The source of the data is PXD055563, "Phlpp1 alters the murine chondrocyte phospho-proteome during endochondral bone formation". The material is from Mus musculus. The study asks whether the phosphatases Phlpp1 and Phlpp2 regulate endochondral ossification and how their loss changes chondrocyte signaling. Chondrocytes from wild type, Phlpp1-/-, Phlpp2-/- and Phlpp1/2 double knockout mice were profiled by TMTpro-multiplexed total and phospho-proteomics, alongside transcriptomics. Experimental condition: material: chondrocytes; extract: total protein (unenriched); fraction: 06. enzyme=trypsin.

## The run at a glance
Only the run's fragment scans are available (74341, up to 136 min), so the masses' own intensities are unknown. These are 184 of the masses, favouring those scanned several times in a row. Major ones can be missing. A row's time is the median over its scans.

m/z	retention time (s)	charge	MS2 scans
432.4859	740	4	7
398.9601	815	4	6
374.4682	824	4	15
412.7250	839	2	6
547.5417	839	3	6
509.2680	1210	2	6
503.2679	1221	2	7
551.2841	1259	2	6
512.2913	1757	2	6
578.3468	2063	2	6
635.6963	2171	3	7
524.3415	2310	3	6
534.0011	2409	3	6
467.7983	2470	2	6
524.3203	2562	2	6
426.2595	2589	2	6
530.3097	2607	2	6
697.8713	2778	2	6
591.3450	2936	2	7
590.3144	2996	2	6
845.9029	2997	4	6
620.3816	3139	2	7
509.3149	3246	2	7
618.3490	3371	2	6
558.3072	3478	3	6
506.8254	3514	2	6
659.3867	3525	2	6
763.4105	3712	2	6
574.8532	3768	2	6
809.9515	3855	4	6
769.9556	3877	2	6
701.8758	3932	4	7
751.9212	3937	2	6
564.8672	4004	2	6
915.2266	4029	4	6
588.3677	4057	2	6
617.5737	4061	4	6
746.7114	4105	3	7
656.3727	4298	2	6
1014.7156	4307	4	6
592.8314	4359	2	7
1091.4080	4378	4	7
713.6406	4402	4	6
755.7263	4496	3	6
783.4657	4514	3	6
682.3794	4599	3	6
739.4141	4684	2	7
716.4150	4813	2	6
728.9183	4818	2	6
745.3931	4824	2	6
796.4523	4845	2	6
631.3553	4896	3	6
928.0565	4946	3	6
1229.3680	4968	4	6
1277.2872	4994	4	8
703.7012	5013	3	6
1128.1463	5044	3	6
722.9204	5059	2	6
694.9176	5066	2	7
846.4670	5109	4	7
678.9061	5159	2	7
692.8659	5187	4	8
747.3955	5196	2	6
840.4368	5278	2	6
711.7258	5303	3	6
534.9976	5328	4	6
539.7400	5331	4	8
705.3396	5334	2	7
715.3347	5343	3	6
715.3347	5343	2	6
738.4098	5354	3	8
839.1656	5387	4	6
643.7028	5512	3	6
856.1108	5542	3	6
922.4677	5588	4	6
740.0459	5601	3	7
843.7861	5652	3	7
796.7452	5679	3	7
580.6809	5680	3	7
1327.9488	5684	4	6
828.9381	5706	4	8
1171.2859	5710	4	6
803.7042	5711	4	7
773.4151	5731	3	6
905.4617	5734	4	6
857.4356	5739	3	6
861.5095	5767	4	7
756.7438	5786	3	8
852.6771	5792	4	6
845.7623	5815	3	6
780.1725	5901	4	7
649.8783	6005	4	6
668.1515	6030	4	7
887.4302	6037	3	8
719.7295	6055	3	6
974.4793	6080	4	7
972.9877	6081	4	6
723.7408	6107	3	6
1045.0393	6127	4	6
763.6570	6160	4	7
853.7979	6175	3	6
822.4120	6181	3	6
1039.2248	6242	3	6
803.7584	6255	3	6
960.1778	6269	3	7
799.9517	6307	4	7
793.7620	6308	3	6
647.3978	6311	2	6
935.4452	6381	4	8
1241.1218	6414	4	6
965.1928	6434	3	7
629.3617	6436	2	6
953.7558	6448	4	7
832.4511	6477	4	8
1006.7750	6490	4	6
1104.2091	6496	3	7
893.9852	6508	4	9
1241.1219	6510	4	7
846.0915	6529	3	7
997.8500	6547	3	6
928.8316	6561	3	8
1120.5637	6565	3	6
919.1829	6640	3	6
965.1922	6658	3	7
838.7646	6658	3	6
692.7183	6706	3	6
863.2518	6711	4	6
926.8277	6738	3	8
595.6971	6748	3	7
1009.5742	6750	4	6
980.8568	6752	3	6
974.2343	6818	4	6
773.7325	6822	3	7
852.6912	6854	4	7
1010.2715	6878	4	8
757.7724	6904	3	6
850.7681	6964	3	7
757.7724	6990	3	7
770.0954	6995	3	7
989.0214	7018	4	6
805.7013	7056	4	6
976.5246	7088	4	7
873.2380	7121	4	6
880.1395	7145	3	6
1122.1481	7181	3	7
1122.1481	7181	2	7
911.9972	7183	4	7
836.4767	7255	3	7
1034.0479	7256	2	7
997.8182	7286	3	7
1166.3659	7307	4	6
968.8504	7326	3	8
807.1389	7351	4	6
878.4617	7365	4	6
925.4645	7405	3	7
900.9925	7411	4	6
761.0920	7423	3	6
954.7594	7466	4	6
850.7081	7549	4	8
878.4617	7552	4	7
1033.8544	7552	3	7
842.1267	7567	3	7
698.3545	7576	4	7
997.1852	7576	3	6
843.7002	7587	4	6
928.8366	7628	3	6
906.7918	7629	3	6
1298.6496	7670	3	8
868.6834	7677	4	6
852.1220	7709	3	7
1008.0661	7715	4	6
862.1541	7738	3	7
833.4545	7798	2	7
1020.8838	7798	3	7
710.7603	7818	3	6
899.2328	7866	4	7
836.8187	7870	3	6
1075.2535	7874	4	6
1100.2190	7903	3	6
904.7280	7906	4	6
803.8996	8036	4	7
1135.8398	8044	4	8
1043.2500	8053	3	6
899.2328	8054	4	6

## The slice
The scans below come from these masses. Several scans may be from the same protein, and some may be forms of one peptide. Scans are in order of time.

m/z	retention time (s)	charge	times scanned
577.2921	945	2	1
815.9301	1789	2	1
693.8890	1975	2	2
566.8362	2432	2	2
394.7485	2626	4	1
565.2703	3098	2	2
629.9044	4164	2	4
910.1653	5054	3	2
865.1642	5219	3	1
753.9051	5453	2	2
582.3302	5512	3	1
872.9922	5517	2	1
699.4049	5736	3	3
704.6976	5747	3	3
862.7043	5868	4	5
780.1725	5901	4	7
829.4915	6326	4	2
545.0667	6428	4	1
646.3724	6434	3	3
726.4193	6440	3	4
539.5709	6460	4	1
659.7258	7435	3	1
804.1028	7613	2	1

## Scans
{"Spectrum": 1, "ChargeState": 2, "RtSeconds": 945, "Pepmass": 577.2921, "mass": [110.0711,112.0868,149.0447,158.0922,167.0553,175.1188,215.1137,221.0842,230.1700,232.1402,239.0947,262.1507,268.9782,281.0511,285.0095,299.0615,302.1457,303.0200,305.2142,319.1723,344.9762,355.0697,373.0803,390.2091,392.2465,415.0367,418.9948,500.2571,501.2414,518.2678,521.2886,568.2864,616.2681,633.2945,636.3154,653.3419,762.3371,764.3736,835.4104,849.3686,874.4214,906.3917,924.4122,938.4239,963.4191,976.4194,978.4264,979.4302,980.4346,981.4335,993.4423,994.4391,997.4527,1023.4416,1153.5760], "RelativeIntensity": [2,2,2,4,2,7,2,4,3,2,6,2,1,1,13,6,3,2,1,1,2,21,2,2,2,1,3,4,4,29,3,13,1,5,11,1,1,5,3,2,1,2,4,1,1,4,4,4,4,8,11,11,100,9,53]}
Proposed peptides: {"[+304.2071]-SEDQASGR": "very strong"}
Annotation: Imm-R-NH3 at 112.09; y1-NH3 at 158.09; y1 at 175.12; y2-NH3 at 215.11; y2 at 232.14; y3-NH3 at 302.15; cleaved tag at 305.21; y3 at 319.17; y4 at 390.21; b1 at 392.25; y5-H2O at 500.26; y5-NH3 at 501.24; y5 at 518.27; b2 at 521.29; parent-H2O++ at 568.29; y6-NH3 at 616.27; y6 at 633.29; b3 at 636.32; y7 at 762.34; b4 at 764.37; b5 at 835.41; parent at 1153.58

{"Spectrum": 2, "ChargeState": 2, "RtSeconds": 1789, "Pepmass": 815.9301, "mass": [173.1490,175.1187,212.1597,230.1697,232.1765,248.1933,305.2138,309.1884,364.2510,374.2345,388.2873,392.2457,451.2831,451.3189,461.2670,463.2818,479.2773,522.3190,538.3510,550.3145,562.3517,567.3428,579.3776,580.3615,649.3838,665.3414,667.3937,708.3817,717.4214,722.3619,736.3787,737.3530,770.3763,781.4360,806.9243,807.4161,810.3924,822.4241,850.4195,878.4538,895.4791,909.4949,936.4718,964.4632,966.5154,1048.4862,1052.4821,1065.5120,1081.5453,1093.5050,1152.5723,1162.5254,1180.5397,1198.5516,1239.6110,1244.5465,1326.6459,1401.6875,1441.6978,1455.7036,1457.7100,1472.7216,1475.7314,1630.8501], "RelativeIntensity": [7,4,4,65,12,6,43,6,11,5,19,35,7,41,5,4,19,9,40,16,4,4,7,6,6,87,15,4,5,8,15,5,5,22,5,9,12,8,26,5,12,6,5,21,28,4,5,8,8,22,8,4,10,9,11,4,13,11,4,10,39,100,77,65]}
Proposed peptides: {"[+304.2071]-SSADANNESK[+304.2071]": "very strong"}
Annotation: cleaved tag at 305.21; a1 at 364.25; b1 at 392.25; a2 at 451.28; y1 at 451.32; b2-H2O at 461.27; b2 at 479.28; a3 at 522.32; y2 at 538.35; b3 at 550.31; y3-H2O at 649.38; b4 at 665.34; y3 at 667.39; a5 at 708.38; b5 at 736.38; y4 at 781.44; parent-H2O++ at 806.92; parent-NH3++ at 807.42; a6 at 822.42; b6 at 850.42; y5-NH3 at 878.45; y5 at 895.48; a7 at 936.47; b7 at 964.46; y6 at 966.52; a8 at 1065.51; y7 at 1081.55; b8 at 1093.51; y8 at 1152.57; b9-H2O at 1162.53; b9 at 1180.54; y9 at 1239.61; parent at 1630.85

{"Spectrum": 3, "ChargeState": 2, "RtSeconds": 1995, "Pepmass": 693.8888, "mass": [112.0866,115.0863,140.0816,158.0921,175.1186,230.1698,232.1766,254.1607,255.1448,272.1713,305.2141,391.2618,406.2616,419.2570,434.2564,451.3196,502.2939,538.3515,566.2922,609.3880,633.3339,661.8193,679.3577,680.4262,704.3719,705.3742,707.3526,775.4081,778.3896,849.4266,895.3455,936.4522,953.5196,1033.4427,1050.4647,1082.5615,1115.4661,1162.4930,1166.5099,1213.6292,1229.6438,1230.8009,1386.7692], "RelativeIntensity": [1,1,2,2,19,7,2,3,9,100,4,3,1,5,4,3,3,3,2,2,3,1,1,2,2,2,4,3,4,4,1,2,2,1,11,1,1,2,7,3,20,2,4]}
Proposed peptides: {"[+304.2071]-EGSEAASK[+304.2071]": "strong"}
Annotation: cleaved tag at 305.21; a1 at 406.26; b1 at 434.26; y1 at 451.32; y2 at 538.35; y3 at 609.39; a4 at 679.36; y4 at 680.43; b4 at 707.35; b5 at 778.39; b6 at 849.43; b7 at 936.45; y7 at 953.52; parent at 1386.77

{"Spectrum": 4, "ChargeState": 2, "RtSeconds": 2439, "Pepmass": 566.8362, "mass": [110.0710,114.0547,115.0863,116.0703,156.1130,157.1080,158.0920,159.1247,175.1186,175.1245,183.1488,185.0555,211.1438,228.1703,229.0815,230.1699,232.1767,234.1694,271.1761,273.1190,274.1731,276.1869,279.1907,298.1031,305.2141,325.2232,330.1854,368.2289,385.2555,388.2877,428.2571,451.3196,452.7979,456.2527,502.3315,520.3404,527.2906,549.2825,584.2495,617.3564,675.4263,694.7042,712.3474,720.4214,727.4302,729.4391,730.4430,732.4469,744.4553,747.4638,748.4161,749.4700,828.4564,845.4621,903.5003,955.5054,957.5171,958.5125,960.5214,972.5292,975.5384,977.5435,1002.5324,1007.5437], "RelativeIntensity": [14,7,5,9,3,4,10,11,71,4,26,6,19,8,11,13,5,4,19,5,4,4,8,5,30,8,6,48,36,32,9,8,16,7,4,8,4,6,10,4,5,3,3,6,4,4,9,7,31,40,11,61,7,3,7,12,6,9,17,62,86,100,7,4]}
Proposed peptides: {"[+42.0106]-ADSK[+304.2071]PLR": "weak"}
Annotation: b1 at 114.05; y1-H2O at 157.11; y1-NH3 at 158.09; y1 at 175.12; b2 at 229.08; y2-NH3 at 271.18; b3-H2O at 298.10; cleaved tag at 305.21; y3-NH3 at 368.23; y3 at 385.26; y5++ at 452.80; a4 at 720.42; b4 at 748.42; b5 at 845.46

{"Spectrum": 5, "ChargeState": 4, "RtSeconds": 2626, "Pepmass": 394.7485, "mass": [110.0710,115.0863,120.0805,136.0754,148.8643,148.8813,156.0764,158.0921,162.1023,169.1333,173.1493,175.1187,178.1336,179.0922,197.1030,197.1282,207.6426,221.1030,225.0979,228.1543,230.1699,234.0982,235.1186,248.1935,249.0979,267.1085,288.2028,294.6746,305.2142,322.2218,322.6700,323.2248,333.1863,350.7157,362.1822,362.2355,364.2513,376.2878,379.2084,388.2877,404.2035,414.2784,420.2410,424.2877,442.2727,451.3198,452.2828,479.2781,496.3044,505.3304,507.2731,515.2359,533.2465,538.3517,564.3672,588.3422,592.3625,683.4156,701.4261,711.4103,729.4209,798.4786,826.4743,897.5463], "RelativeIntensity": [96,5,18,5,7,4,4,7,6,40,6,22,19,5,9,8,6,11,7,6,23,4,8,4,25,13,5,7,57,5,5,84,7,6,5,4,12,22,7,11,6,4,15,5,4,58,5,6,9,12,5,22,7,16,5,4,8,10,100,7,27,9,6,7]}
Proposed peptides: {"[+304.2071]-LSSHPVLSK[+304.2071]": "very strong"}
Annotation: Imm-H at 110.07; cleaved tag at 305.21; y1 at 451.32; b2 at 505.33; y2 at 538.35; a3 at 564.37; b3 at 592.36; a4 at 701.43; b4-H2O at 711.41; b4 at 729.42; a5 at 798.48; b5 at 826.47

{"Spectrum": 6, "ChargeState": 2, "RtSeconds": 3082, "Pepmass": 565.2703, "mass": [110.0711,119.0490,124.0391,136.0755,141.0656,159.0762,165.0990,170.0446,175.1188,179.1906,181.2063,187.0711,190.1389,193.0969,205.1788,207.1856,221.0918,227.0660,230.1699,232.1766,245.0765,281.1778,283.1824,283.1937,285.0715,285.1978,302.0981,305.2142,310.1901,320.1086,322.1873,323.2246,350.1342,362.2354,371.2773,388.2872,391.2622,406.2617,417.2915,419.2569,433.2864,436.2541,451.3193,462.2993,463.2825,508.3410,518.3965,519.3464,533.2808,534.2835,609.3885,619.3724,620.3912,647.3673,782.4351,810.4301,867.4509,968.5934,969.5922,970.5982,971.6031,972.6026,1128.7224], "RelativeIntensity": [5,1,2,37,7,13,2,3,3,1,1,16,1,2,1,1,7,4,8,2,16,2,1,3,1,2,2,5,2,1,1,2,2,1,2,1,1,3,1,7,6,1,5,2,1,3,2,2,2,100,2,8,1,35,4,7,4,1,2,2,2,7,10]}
Proposed peptides: {"[+304.2071]-NDIYGED": "strong"}
Annotation: Imm-Y at 136.08; internal GE-CO at 159.08; internal GE at 187.07; internal YG-CO at 193.10; internal YG at 221.09; y2-H2O at 245.08; y3-H2O at 302.10; cleaved tag at 305.21; y3 at 320.11; internal YGE at 350.13; a1 at 391.26; b1 at 419.26; b2 at 534.28; a3 at 619.37; b3 at 647.37; a4 at 782.44; b4 at 810.43; b5 at 867.45

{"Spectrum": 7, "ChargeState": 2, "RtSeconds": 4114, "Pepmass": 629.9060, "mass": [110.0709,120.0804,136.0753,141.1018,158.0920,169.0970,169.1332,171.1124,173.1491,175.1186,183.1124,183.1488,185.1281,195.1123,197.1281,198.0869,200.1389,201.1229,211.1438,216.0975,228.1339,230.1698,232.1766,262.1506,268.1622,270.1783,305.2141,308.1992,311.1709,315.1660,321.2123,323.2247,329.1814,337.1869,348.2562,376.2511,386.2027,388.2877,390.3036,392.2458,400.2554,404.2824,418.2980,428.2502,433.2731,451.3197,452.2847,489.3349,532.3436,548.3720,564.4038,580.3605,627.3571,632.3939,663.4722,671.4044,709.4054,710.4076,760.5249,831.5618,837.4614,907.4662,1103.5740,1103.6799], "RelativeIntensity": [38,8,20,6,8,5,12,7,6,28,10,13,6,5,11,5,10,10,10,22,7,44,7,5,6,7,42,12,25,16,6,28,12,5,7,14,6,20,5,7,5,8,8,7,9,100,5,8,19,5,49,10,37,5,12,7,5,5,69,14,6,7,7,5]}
Proposed peptides: {"LSQVAPVLK[+304.2071]": "very strong"}
Annotation: b2-H2O at 183.11; b2 at 201.12; cleaved tag at 305.21; b3-H2O at 311.17; internal SQV at 315.17; b3 at 329.18; internal SQVA at 386.20; a4 at 400.26; b4 at 428.25; y1 at 451.32; y2 at 564.40; y3 at 663.47; y4 at 760.52; y5 at 831.56

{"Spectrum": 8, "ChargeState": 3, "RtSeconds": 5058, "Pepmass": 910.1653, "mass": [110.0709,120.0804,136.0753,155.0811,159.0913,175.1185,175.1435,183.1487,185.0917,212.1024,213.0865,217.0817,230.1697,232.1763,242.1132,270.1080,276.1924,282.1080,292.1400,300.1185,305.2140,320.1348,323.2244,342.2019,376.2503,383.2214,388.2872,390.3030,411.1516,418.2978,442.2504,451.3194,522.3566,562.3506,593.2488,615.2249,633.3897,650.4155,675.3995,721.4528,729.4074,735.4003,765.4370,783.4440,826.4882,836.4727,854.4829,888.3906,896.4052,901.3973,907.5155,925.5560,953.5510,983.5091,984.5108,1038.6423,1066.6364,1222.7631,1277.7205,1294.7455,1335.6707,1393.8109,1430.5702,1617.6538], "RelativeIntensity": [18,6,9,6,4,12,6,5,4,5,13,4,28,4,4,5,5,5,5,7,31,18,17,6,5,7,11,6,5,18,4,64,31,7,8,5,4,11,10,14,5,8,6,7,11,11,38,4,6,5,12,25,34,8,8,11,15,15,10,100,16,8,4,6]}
Proposed peptides: {"RLVGQGATAVLLDVPDSEGEAQAK[+304.2071]": "strong"}
Annotation: internal PD-CO at 185.09; internal PD at 213.09; internal SE at 217.08; internal PDS-H2O at 282.11; internal PDS at 300.12; cleaved tag at 305.21; internal LLD at 342.20; b8-H2O++ at 383.22; y1 at 451.32; y2 at 522.36; internal PDSEGE at 615.22; y3-NH3 at 633.39; y3 at 650.42; y4 at 721.45; b8-H2O at 765.44; b8 at 783.44; a9 at 826.49; b9-H2O at 836.47; b9 at 854.48; y6 at 907.52; a10 at 925.56; b10 at 953.55; a11 at 1038.64; b11 at 1066.64; b13-NH3 at 1277.72; b13 at 1294.75; y10 at 1335.67; b14 at 1393.81

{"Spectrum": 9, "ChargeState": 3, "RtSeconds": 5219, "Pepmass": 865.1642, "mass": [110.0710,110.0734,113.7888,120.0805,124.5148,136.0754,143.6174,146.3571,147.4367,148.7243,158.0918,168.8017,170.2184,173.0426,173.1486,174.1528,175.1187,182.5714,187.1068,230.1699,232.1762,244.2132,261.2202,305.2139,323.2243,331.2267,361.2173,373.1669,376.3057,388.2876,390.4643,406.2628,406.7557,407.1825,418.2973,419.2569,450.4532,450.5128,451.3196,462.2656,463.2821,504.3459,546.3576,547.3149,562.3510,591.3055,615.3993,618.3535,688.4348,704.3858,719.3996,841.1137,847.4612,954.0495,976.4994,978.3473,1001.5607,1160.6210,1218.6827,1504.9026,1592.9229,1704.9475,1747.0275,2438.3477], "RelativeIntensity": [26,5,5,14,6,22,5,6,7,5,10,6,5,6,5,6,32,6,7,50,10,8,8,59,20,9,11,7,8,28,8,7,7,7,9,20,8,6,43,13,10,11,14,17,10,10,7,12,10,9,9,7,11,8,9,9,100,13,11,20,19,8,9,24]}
Proposed peptides: {"[+304.2071]-NQATQEIAK[+304.2071]PSELLTSVR": "very strong"}
Annotation: y1-NH3 at 158.09; y1 at 175.12; cleaved tag at 305.21; y3 at 361.22; b1 at 419.26; y4 at 462.27; b2 at 547.31; b3 at 618.35; y6 at 688.43; b4 at 719.40; b5 at 847.46; b6 at 976.50; y9 at 1001.56; b8 at 1160.62; y11 at 1504.90; b9 at 1592.92; y13 at 1747.03

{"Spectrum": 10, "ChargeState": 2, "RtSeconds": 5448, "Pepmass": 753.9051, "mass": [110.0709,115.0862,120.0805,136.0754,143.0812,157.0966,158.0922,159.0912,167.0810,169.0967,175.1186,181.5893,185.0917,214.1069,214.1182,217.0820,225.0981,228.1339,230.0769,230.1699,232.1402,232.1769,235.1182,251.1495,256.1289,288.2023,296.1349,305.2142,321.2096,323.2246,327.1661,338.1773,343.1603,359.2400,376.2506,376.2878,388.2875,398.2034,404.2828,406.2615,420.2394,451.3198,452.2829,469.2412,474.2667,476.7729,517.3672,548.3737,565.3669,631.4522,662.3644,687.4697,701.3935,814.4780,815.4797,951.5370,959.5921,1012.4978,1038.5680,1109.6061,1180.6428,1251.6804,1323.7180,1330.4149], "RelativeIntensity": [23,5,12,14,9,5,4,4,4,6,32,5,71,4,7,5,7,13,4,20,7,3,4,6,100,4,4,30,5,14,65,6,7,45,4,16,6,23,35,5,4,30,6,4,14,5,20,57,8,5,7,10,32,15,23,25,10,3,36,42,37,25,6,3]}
Proposed peptides: {"[+42.0106]-AAAAAASHLNLDALR": "very strong"}
Annotation: Imm-H at 110.07; internal AA-CO at 115.09; internal AA at 143.08; a2 at 157.10; y1-NH3 at 158.09; b2-H2O at 167.08; y1 at 175.12; b2 at 185.09; internal AAA at 214.12; internal SH at 225.10; a3 at 228.13; internal HL at 251.15; b3 at 256.13; y2 at 288.20; internal ASH at 296.13; b4 at 327.17; internal NLD at 343.16; y3 at 359.24; b5 at 398.20; b6 at 469.24; y4 at 474.27; y6 at 701.39; y7 at 814.48; y8 at 951.54; y9 at 1038.57; y10 at 1109.61; y11 at 1180.64; y12 at 1251.68

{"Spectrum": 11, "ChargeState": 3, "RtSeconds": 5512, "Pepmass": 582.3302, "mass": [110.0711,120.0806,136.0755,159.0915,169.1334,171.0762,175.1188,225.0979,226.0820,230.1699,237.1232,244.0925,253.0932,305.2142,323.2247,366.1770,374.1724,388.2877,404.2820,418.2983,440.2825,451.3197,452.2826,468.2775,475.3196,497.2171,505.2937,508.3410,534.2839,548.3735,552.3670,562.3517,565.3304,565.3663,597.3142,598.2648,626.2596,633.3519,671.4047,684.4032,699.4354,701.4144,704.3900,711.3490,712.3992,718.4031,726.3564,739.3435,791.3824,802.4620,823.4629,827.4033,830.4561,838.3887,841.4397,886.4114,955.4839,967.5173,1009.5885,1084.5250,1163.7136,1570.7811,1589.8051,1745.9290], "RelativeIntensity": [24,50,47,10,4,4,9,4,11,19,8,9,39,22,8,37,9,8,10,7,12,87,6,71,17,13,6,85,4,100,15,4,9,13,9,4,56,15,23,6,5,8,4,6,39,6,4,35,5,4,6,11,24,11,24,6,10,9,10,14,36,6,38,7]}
Proposed peptides: {"[+304.2071]-YPFENELPK[+304.2071]": "very strong"}
Annotation: Imm-F at 120.08; Imm-Y at 136.08; cleaved tag at 305.21; internal PFE at 374.17; a1 at 440.28; y1 at 451.32; b1 at 468.28; y2 at 548.37; b2 at 565.33; a3 at 684.40; b3 at 712.40; b4 at 841.44; b5 at 955.48; b6 at 1084.53

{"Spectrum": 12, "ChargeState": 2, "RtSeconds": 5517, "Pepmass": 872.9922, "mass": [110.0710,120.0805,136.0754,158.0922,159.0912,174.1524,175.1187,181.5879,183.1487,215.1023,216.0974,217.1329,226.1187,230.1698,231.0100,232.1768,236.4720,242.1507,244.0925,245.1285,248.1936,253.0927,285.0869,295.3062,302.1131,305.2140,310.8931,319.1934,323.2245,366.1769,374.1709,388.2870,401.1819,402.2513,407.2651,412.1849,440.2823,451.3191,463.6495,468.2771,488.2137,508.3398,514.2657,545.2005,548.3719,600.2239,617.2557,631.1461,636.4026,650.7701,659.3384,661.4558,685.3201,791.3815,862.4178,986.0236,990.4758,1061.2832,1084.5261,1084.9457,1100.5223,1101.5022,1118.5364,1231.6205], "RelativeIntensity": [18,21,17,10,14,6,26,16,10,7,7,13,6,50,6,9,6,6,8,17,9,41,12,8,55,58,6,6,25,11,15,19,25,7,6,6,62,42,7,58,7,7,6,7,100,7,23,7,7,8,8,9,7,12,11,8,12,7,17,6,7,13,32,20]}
The same neutral mass as scan 11, at another charge and at about the same time. Recurring here: that scan's b1, b6, y1 and y2.
Proposed peptides: {"[+304.2071]-YPFENELPK[+304.2071]": "strong"}
Annotation: Imm-F at 120.08; Imm-Y at 136.08; cleaved tag at 305.21; internal PFE at 374.17; a1 at 440.28; y1 at 451.32; b1 at 468.28; internal PFEN at 488.21; y2 at 548.37; internal PFENE at 617.26; y3 at 661.46; b6 at 1084.53

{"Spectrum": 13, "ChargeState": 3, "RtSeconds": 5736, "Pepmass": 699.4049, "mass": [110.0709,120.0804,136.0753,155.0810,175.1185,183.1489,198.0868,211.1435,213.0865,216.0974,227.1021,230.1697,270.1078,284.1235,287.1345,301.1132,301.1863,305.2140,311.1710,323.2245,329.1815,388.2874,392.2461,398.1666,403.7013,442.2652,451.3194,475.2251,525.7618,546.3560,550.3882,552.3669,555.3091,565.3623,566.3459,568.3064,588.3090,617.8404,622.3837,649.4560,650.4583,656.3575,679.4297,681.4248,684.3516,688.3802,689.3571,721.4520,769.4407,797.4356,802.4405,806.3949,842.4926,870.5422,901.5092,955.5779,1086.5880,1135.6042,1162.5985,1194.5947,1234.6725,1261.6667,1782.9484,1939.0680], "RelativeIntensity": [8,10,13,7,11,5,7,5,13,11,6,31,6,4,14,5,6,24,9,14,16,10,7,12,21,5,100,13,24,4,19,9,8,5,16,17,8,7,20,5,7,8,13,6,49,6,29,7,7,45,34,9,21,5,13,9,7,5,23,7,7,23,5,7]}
Proposed peptides: {"[+304.2071]-DRDDFPIVLVGNK[+304.2071]": "very strong"}
Annotation: Imm-F at 120.08; cleaved tag at 305.21; a1 at 392.25; b4++ at 403.70; y1 at 451.32; b6++ at 525.76; y2 at 565.36; y3 at 622.38; b9++ at 688.38; y4 at 721.45; b4 at 806.39

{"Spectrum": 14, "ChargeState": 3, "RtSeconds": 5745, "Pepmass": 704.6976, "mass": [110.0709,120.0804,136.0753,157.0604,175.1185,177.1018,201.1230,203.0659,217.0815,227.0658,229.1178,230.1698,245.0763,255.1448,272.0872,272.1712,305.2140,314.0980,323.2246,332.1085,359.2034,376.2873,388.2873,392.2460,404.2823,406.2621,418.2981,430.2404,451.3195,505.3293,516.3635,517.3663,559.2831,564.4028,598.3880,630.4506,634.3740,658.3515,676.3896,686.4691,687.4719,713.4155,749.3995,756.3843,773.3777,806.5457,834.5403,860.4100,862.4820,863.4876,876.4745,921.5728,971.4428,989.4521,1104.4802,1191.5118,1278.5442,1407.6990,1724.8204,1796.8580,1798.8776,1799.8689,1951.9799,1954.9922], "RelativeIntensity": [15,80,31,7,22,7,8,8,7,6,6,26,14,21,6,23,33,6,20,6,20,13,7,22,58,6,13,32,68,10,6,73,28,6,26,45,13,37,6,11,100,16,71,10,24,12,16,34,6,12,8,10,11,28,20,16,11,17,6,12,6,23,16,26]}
Proposed peptides: {"[+304.2071]-VLLGFSSDESDVEASPR": "very strong"}
Annotation: Imm-F at 120.08; y1 at 175.12; internal VE-CO at 201.12; internal SD at 203.07; internal ES at 217.08; internal DE-H2O at 227.07; internal VE at 229.12; internal DE at 245.08; y2-NH3 at 255.14; y2 at 272.17; cleaved tag at 305.21; internal SDE-H2O at 314.10; internal SDE at 332.11; y3 at 359.20; a1 at 376.29; b1 at 404.28; y4 at 430.24; b2 at 517.37; y5 at 559.28; b3 at 630.45; y6 at 658.35; b4 at 687.47; y7 at 773.38; a5 at 806.55; b5 at 834.54; y8 at 860.41; b6 at 921.57; y9-H2O at 971.44; y9 at 989.45; y10 at 1104.48; y11 at 1191.51; y12 at 1278.54

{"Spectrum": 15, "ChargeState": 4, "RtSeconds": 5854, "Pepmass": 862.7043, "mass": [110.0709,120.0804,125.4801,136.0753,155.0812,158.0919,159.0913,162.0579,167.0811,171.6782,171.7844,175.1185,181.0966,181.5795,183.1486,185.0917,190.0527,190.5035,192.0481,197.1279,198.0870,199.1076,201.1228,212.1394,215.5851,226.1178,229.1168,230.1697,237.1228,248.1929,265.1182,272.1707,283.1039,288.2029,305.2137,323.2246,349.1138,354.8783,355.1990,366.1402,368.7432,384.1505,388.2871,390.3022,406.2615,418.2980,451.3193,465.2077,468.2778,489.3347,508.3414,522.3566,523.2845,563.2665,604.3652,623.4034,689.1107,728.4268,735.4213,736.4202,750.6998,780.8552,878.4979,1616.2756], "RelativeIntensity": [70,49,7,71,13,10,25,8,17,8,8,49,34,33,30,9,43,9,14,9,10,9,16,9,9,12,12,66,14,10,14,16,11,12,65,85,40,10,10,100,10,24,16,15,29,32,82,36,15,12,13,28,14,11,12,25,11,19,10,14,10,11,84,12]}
Proposed peptides: unidentified

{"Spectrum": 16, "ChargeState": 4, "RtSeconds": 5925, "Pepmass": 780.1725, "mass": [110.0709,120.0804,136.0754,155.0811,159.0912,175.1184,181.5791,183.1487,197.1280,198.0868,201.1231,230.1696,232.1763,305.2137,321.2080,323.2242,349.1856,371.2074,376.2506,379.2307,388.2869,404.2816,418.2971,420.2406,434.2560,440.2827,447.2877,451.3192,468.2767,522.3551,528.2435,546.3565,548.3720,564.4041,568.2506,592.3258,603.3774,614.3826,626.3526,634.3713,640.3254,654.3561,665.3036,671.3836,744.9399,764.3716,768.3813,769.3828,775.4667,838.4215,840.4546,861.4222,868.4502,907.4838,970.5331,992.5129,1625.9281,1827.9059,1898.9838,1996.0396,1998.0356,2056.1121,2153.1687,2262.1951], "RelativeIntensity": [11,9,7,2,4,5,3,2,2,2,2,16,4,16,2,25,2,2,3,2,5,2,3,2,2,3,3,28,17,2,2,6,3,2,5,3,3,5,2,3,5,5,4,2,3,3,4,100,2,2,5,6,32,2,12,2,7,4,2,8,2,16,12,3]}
Proposed peptides: no peptide assigned

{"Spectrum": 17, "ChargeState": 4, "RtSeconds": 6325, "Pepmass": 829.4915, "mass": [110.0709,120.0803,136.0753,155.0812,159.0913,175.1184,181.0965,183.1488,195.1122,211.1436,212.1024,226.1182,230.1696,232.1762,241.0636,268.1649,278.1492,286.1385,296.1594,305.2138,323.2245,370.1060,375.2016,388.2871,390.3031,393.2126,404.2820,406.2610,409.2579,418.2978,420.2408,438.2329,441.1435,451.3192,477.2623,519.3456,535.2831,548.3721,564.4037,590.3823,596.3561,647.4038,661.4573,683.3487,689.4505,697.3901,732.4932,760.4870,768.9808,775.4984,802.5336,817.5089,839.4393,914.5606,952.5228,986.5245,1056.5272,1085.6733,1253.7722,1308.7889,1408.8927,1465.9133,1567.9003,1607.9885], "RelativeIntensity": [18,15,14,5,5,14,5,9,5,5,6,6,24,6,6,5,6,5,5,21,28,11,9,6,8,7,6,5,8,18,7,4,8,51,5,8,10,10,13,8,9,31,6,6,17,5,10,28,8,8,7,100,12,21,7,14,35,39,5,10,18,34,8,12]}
Proposed peptides: {"[+304.2071]-LTAGLGPPPTAAAGLDAAGPLLPGRPQVK[+304.2071]": "very strong"}
Annotation: internal GP at 155.08; internal PL-CO at 183.15; internal PP at 195.11; internal PL at 211.14; internal PQ at 226.12; internal LGP at 268.16; internal PPT-H2O at 278.15; internal GLD at 286.14; internal PPT at 296.16; cleaved tag at 305.21; a1 at 390.30; internal PPPT at 393.21; b1 at 418.30; internal PPTAA at 438.23; y1 at 451.32; b2 at 519.35; internal PPPTAA at 535.28; b3 at 590.38; b4 at 647.40; a5 at 732.49; b5 at 760.49; y12++ at 768.98; y4 at 775.50; b6 at 817.51; b7 at 914.56; y7 at 1085.67; y10 at 1408.89; y11 at 1465.91; y13 at 1607.99

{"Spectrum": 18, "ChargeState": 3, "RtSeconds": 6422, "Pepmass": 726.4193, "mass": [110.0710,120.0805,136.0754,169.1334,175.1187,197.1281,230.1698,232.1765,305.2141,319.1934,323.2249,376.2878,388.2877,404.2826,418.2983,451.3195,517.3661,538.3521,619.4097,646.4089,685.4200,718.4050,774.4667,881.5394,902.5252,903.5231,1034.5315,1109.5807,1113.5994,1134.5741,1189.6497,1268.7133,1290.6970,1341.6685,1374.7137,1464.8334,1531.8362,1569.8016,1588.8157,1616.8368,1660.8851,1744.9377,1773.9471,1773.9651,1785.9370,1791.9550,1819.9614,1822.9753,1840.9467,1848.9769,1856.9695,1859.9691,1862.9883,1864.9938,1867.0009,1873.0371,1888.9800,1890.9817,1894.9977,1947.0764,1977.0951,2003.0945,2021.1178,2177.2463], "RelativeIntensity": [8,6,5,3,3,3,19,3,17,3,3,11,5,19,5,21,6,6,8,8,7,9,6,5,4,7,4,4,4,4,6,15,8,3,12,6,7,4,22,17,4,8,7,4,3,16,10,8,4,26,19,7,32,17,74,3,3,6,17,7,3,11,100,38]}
Proposed peptides: no peptide assigned

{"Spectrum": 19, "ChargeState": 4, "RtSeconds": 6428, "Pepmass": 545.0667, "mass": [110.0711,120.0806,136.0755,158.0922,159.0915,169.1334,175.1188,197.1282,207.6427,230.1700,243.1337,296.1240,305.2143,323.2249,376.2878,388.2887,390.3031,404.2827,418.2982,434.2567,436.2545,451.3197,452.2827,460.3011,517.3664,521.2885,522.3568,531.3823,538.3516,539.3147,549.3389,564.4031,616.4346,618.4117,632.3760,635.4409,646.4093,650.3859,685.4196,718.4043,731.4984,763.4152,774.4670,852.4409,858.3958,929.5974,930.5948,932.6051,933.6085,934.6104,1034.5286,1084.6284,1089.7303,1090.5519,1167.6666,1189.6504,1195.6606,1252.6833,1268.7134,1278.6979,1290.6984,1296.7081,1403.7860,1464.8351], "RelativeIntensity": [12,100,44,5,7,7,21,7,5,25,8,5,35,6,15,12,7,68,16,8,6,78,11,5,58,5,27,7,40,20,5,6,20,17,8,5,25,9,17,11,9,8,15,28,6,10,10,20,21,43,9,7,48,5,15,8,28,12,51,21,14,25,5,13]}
Proposed peptides: none found

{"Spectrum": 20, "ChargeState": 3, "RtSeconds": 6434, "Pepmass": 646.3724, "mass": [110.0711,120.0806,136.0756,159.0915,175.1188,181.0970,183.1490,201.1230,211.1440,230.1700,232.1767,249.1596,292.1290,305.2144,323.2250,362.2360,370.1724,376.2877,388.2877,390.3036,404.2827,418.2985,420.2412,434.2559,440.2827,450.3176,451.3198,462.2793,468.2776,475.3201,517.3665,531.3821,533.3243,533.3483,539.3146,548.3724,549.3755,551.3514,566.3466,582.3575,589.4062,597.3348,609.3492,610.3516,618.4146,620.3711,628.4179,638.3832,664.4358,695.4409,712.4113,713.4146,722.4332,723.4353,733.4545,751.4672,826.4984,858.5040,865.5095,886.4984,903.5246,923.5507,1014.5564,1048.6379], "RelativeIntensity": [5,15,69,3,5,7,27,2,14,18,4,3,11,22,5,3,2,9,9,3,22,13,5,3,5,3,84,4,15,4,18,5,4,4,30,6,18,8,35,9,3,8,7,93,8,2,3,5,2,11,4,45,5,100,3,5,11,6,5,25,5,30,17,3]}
Proposed peptides: {"[+304.2071]-YAALYQPLFDK[+304.2071]": "very strong"}
Annotation: Imm-F at 120.08; Imm-Y at 136.08; internal PL-CO at 183.15; internal PL at 211.14; internal YQ at 292.13; cleaved tag at 305.21; a1 at 440.28; y1 at 451.32; y5++ at 462.28; b1 at 468.28; b2 at 539.31; y2 at 566.35; a3 at 582.36; b3 at 610.35; a4 at 695.44; y3 at 713.41; b4 at 723.44; y4 at 826.50; a5 at 858.50; b5 at 886.50; y5 at 923.55; b6 at 1014.56

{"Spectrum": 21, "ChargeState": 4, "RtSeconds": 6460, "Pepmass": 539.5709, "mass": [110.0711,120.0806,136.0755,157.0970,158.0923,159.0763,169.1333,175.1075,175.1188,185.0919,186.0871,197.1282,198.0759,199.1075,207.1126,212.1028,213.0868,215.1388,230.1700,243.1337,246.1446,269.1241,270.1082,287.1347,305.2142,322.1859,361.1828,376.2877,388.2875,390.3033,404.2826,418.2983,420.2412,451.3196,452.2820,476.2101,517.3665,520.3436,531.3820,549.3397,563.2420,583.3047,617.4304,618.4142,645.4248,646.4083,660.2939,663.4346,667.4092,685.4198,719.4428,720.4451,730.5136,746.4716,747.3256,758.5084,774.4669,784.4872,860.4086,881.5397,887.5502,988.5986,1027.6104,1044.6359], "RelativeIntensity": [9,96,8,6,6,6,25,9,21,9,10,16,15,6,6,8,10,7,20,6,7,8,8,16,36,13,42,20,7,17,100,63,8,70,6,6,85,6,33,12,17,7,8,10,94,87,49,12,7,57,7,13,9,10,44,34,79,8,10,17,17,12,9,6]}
Proposed peptides: {"[+304.2071]-VLEQLTGQTPVFSK[+304.2071]": "very strong"}
Annotation: Imm-F at 120.08; internal GQ-CO at 158.09; internal TG at 159.08; internal PV-CO at 169.13; internal GQ at 186.09; internal PV at 197.13; internal TP at 199.11; internal LT at 215.14; internal LE at 243.13; internal TGQ-H2O at 269.12; internal TGQ at 287.13; cleaved tag at 305.21; a1 at 376.29; b1 at 404.28; y1 at 451.32; b2 at 517.37; y2-H2O at 520.34; a3 at 618.41; b3 at 646.41; y3-H2O at 667.41; y3 at 685.42; a4 at 746.47; b4 at 774.47; y4 at 784.49; y5 at 881.54; b5 at 887.55; b6 at 988.60; b7-H2O at 1027.61

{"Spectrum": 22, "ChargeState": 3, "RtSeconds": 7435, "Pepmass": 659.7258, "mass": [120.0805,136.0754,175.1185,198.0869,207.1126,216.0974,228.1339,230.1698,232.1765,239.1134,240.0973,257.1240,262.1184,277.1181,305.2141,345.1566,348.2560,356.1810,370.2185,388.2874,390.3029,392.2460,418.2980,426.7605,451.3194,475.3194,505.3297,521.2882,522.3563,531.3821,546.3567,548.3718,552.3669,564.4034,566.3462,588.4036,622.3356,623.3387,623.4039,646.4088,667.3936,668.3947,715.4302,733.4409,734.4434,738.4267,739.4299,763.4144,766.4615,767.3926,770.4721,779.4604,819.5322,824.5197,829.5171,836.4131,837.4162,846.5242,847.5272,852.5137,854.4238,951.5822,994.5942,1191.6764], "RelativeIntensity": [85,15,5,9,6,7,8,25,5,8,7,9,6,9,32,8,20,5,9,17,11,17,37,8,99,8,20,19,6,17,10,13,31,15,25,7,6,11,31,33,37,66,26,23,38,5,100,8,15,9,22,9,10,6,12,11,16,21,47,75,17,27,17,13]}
Proposed peptides: {"[+304.2071]-SLYALVQQFATK[+304.2071]": "very strong"}
Annotation: Imm-F at 120.08; Imm-Y at 136.08; internal VQ at 228.13; internal QQ at 257.12; cleaved tag at 305.21; b1 at 392.25; y1 at 451.32; b2 at 505.33; y2 at 552.37; y3 at 623.40; b3 at 668.39; b4 at 739.43; y4 at 770.47; a5 at 824.52; b5 at 852.51; b6 at 951.58
Probably mixed in: [+304.2071]-IIDSLFNTVTDK[+304.2071]/3 at m/z 658.72, with b2 at 531.38; y2 at 566.35; b3 at 646.41; y3 at 667.39; b4 at 733.44; y4 at 766.46; b5 at 846.52

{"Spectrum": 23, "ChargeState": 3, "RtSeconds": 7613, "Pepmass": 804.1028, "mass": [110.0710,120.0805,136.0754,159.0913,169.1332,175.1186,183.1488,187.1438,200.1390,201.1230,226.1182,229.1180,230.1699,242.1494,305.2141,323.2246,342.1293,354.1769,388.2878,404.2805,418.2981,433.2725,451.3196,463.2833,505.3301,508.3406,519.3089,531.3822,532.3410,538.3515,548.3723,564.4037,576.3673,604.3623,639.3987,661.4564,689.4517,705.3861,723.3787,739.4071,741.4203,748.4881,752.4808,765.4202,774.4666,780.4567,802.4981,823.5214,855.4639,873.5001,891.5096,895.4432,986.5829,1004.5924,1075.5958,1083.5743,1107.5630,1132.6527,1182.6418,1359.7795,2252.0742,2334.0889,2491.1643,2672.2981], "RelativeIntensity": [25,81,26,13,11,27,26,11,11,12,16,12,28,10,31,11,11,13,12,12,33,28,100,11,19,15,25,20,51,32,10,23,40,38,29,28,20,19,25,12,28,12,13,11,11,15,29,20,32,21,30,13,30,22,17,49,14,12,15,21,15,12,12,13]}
Proposed peptides: {"[+304.2071]-QVPN[+0.9840]ESFFNFFSPLK[+304.2071]": "moderate", "[+304.2071]-QVPNESFFN[+0.9840]FFSPLK[+304.2071]": "very weak"}
The peaks do not settle the modification site.
Annotation under the best match: Imm-F at 120.08; cleaved tag at 305.21; internal PN[+0.9840]E at 342.13; b1 at 433.27; y1 at 451.32; b2 at 532.34; y2 at 564.40; y3 at 661.46; y4 at 748.49; b7 at 1107.56

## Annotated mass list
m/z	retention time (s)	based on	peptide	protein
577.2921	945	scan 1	[+304.2071]-SEDQASGR	Armcx4
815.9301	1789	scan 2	[+304.2071]-SSADANNESK[+304.2071]	Cpd
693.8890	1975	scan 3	[+304.2071]-EGSEAASK[+304.2071]	Myo1b
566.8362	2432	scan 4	[+42.0106]-ADSK[+304.2071]PLR (uncertain)	Csad, if the peptide is right
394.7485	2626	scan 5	[+304.2071]-LSSHPVLSK[+304.2071]	Snx5
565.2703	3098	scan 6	[+304.2071]-NDIYGED	Gdi2
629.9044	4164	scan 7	LSQVAPVLK[+304.2071]	Csad
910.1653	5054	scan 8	RLVGQGATAVLLDVPDSEGEAQAK[+304.2071]	Hsd17b10
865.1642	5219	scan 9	[+304.2071]-NQATQEIAK[+304.2071]PSELLTSVR	Nckap1
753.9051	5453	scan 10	[+42.0106]-AAAAAASHLNLDALR	Trim32
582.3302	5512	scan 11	[+304.2071]-YPFENELPK[+304.2071]	Cpd
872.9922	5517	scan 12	[+304.2071]-YPFENELPK[+304.2071]	Cpd
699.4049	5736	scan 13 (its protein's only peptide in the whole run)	[+304.2071]-DRDDFPIVLVGNK[+304.2071]	Rras (rests on one peptide)
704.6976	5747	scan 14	[+304.2071]-VLLGFSSDESDVEASPR	Lemd3
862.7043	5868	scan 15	not assigned	-
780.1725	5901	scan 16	not assigned	-
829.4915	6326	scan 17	[+304.2071]-LTAGLGPPPTAAAGLDAAGPLLPGRPQVK[+304.2071]	Cpd
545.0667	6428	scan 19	not assigned	-
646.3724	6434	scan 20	[+304.2071]-YAALYQPLFDK[+304.2071]	Nap1l4
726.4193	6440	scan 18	not assigned	-
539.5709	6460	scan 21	[+304.2071]-VLEQLTGQTPVFSK[+304.2071]	Rpl11
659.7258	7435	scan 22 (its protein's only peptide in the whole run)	[+304.2071]-SLYALVQQFATK[+304.2071]	Smpdl3a (rests on one peptide)
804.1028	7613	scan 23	[+304.2071]-QVPN[+0.9840]ESFFNFFSPLK[+304.2071] (site uncertain)	Nap1l4

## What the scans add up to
- Scans 2, 11, 12 and 17: 3 peptides of Carboxypeptidase D (Cpd, O89001). These scans cover residues 104-132, 767-775 and 872-881 of its 1377 residues.
- Scans 20 and 23: 2 peptides of Nucleosome assembly protein 1-like 4 (Nap1l4, Q78ZA7). These scans cover residues 95-105 and 283-297 of its 375 residues.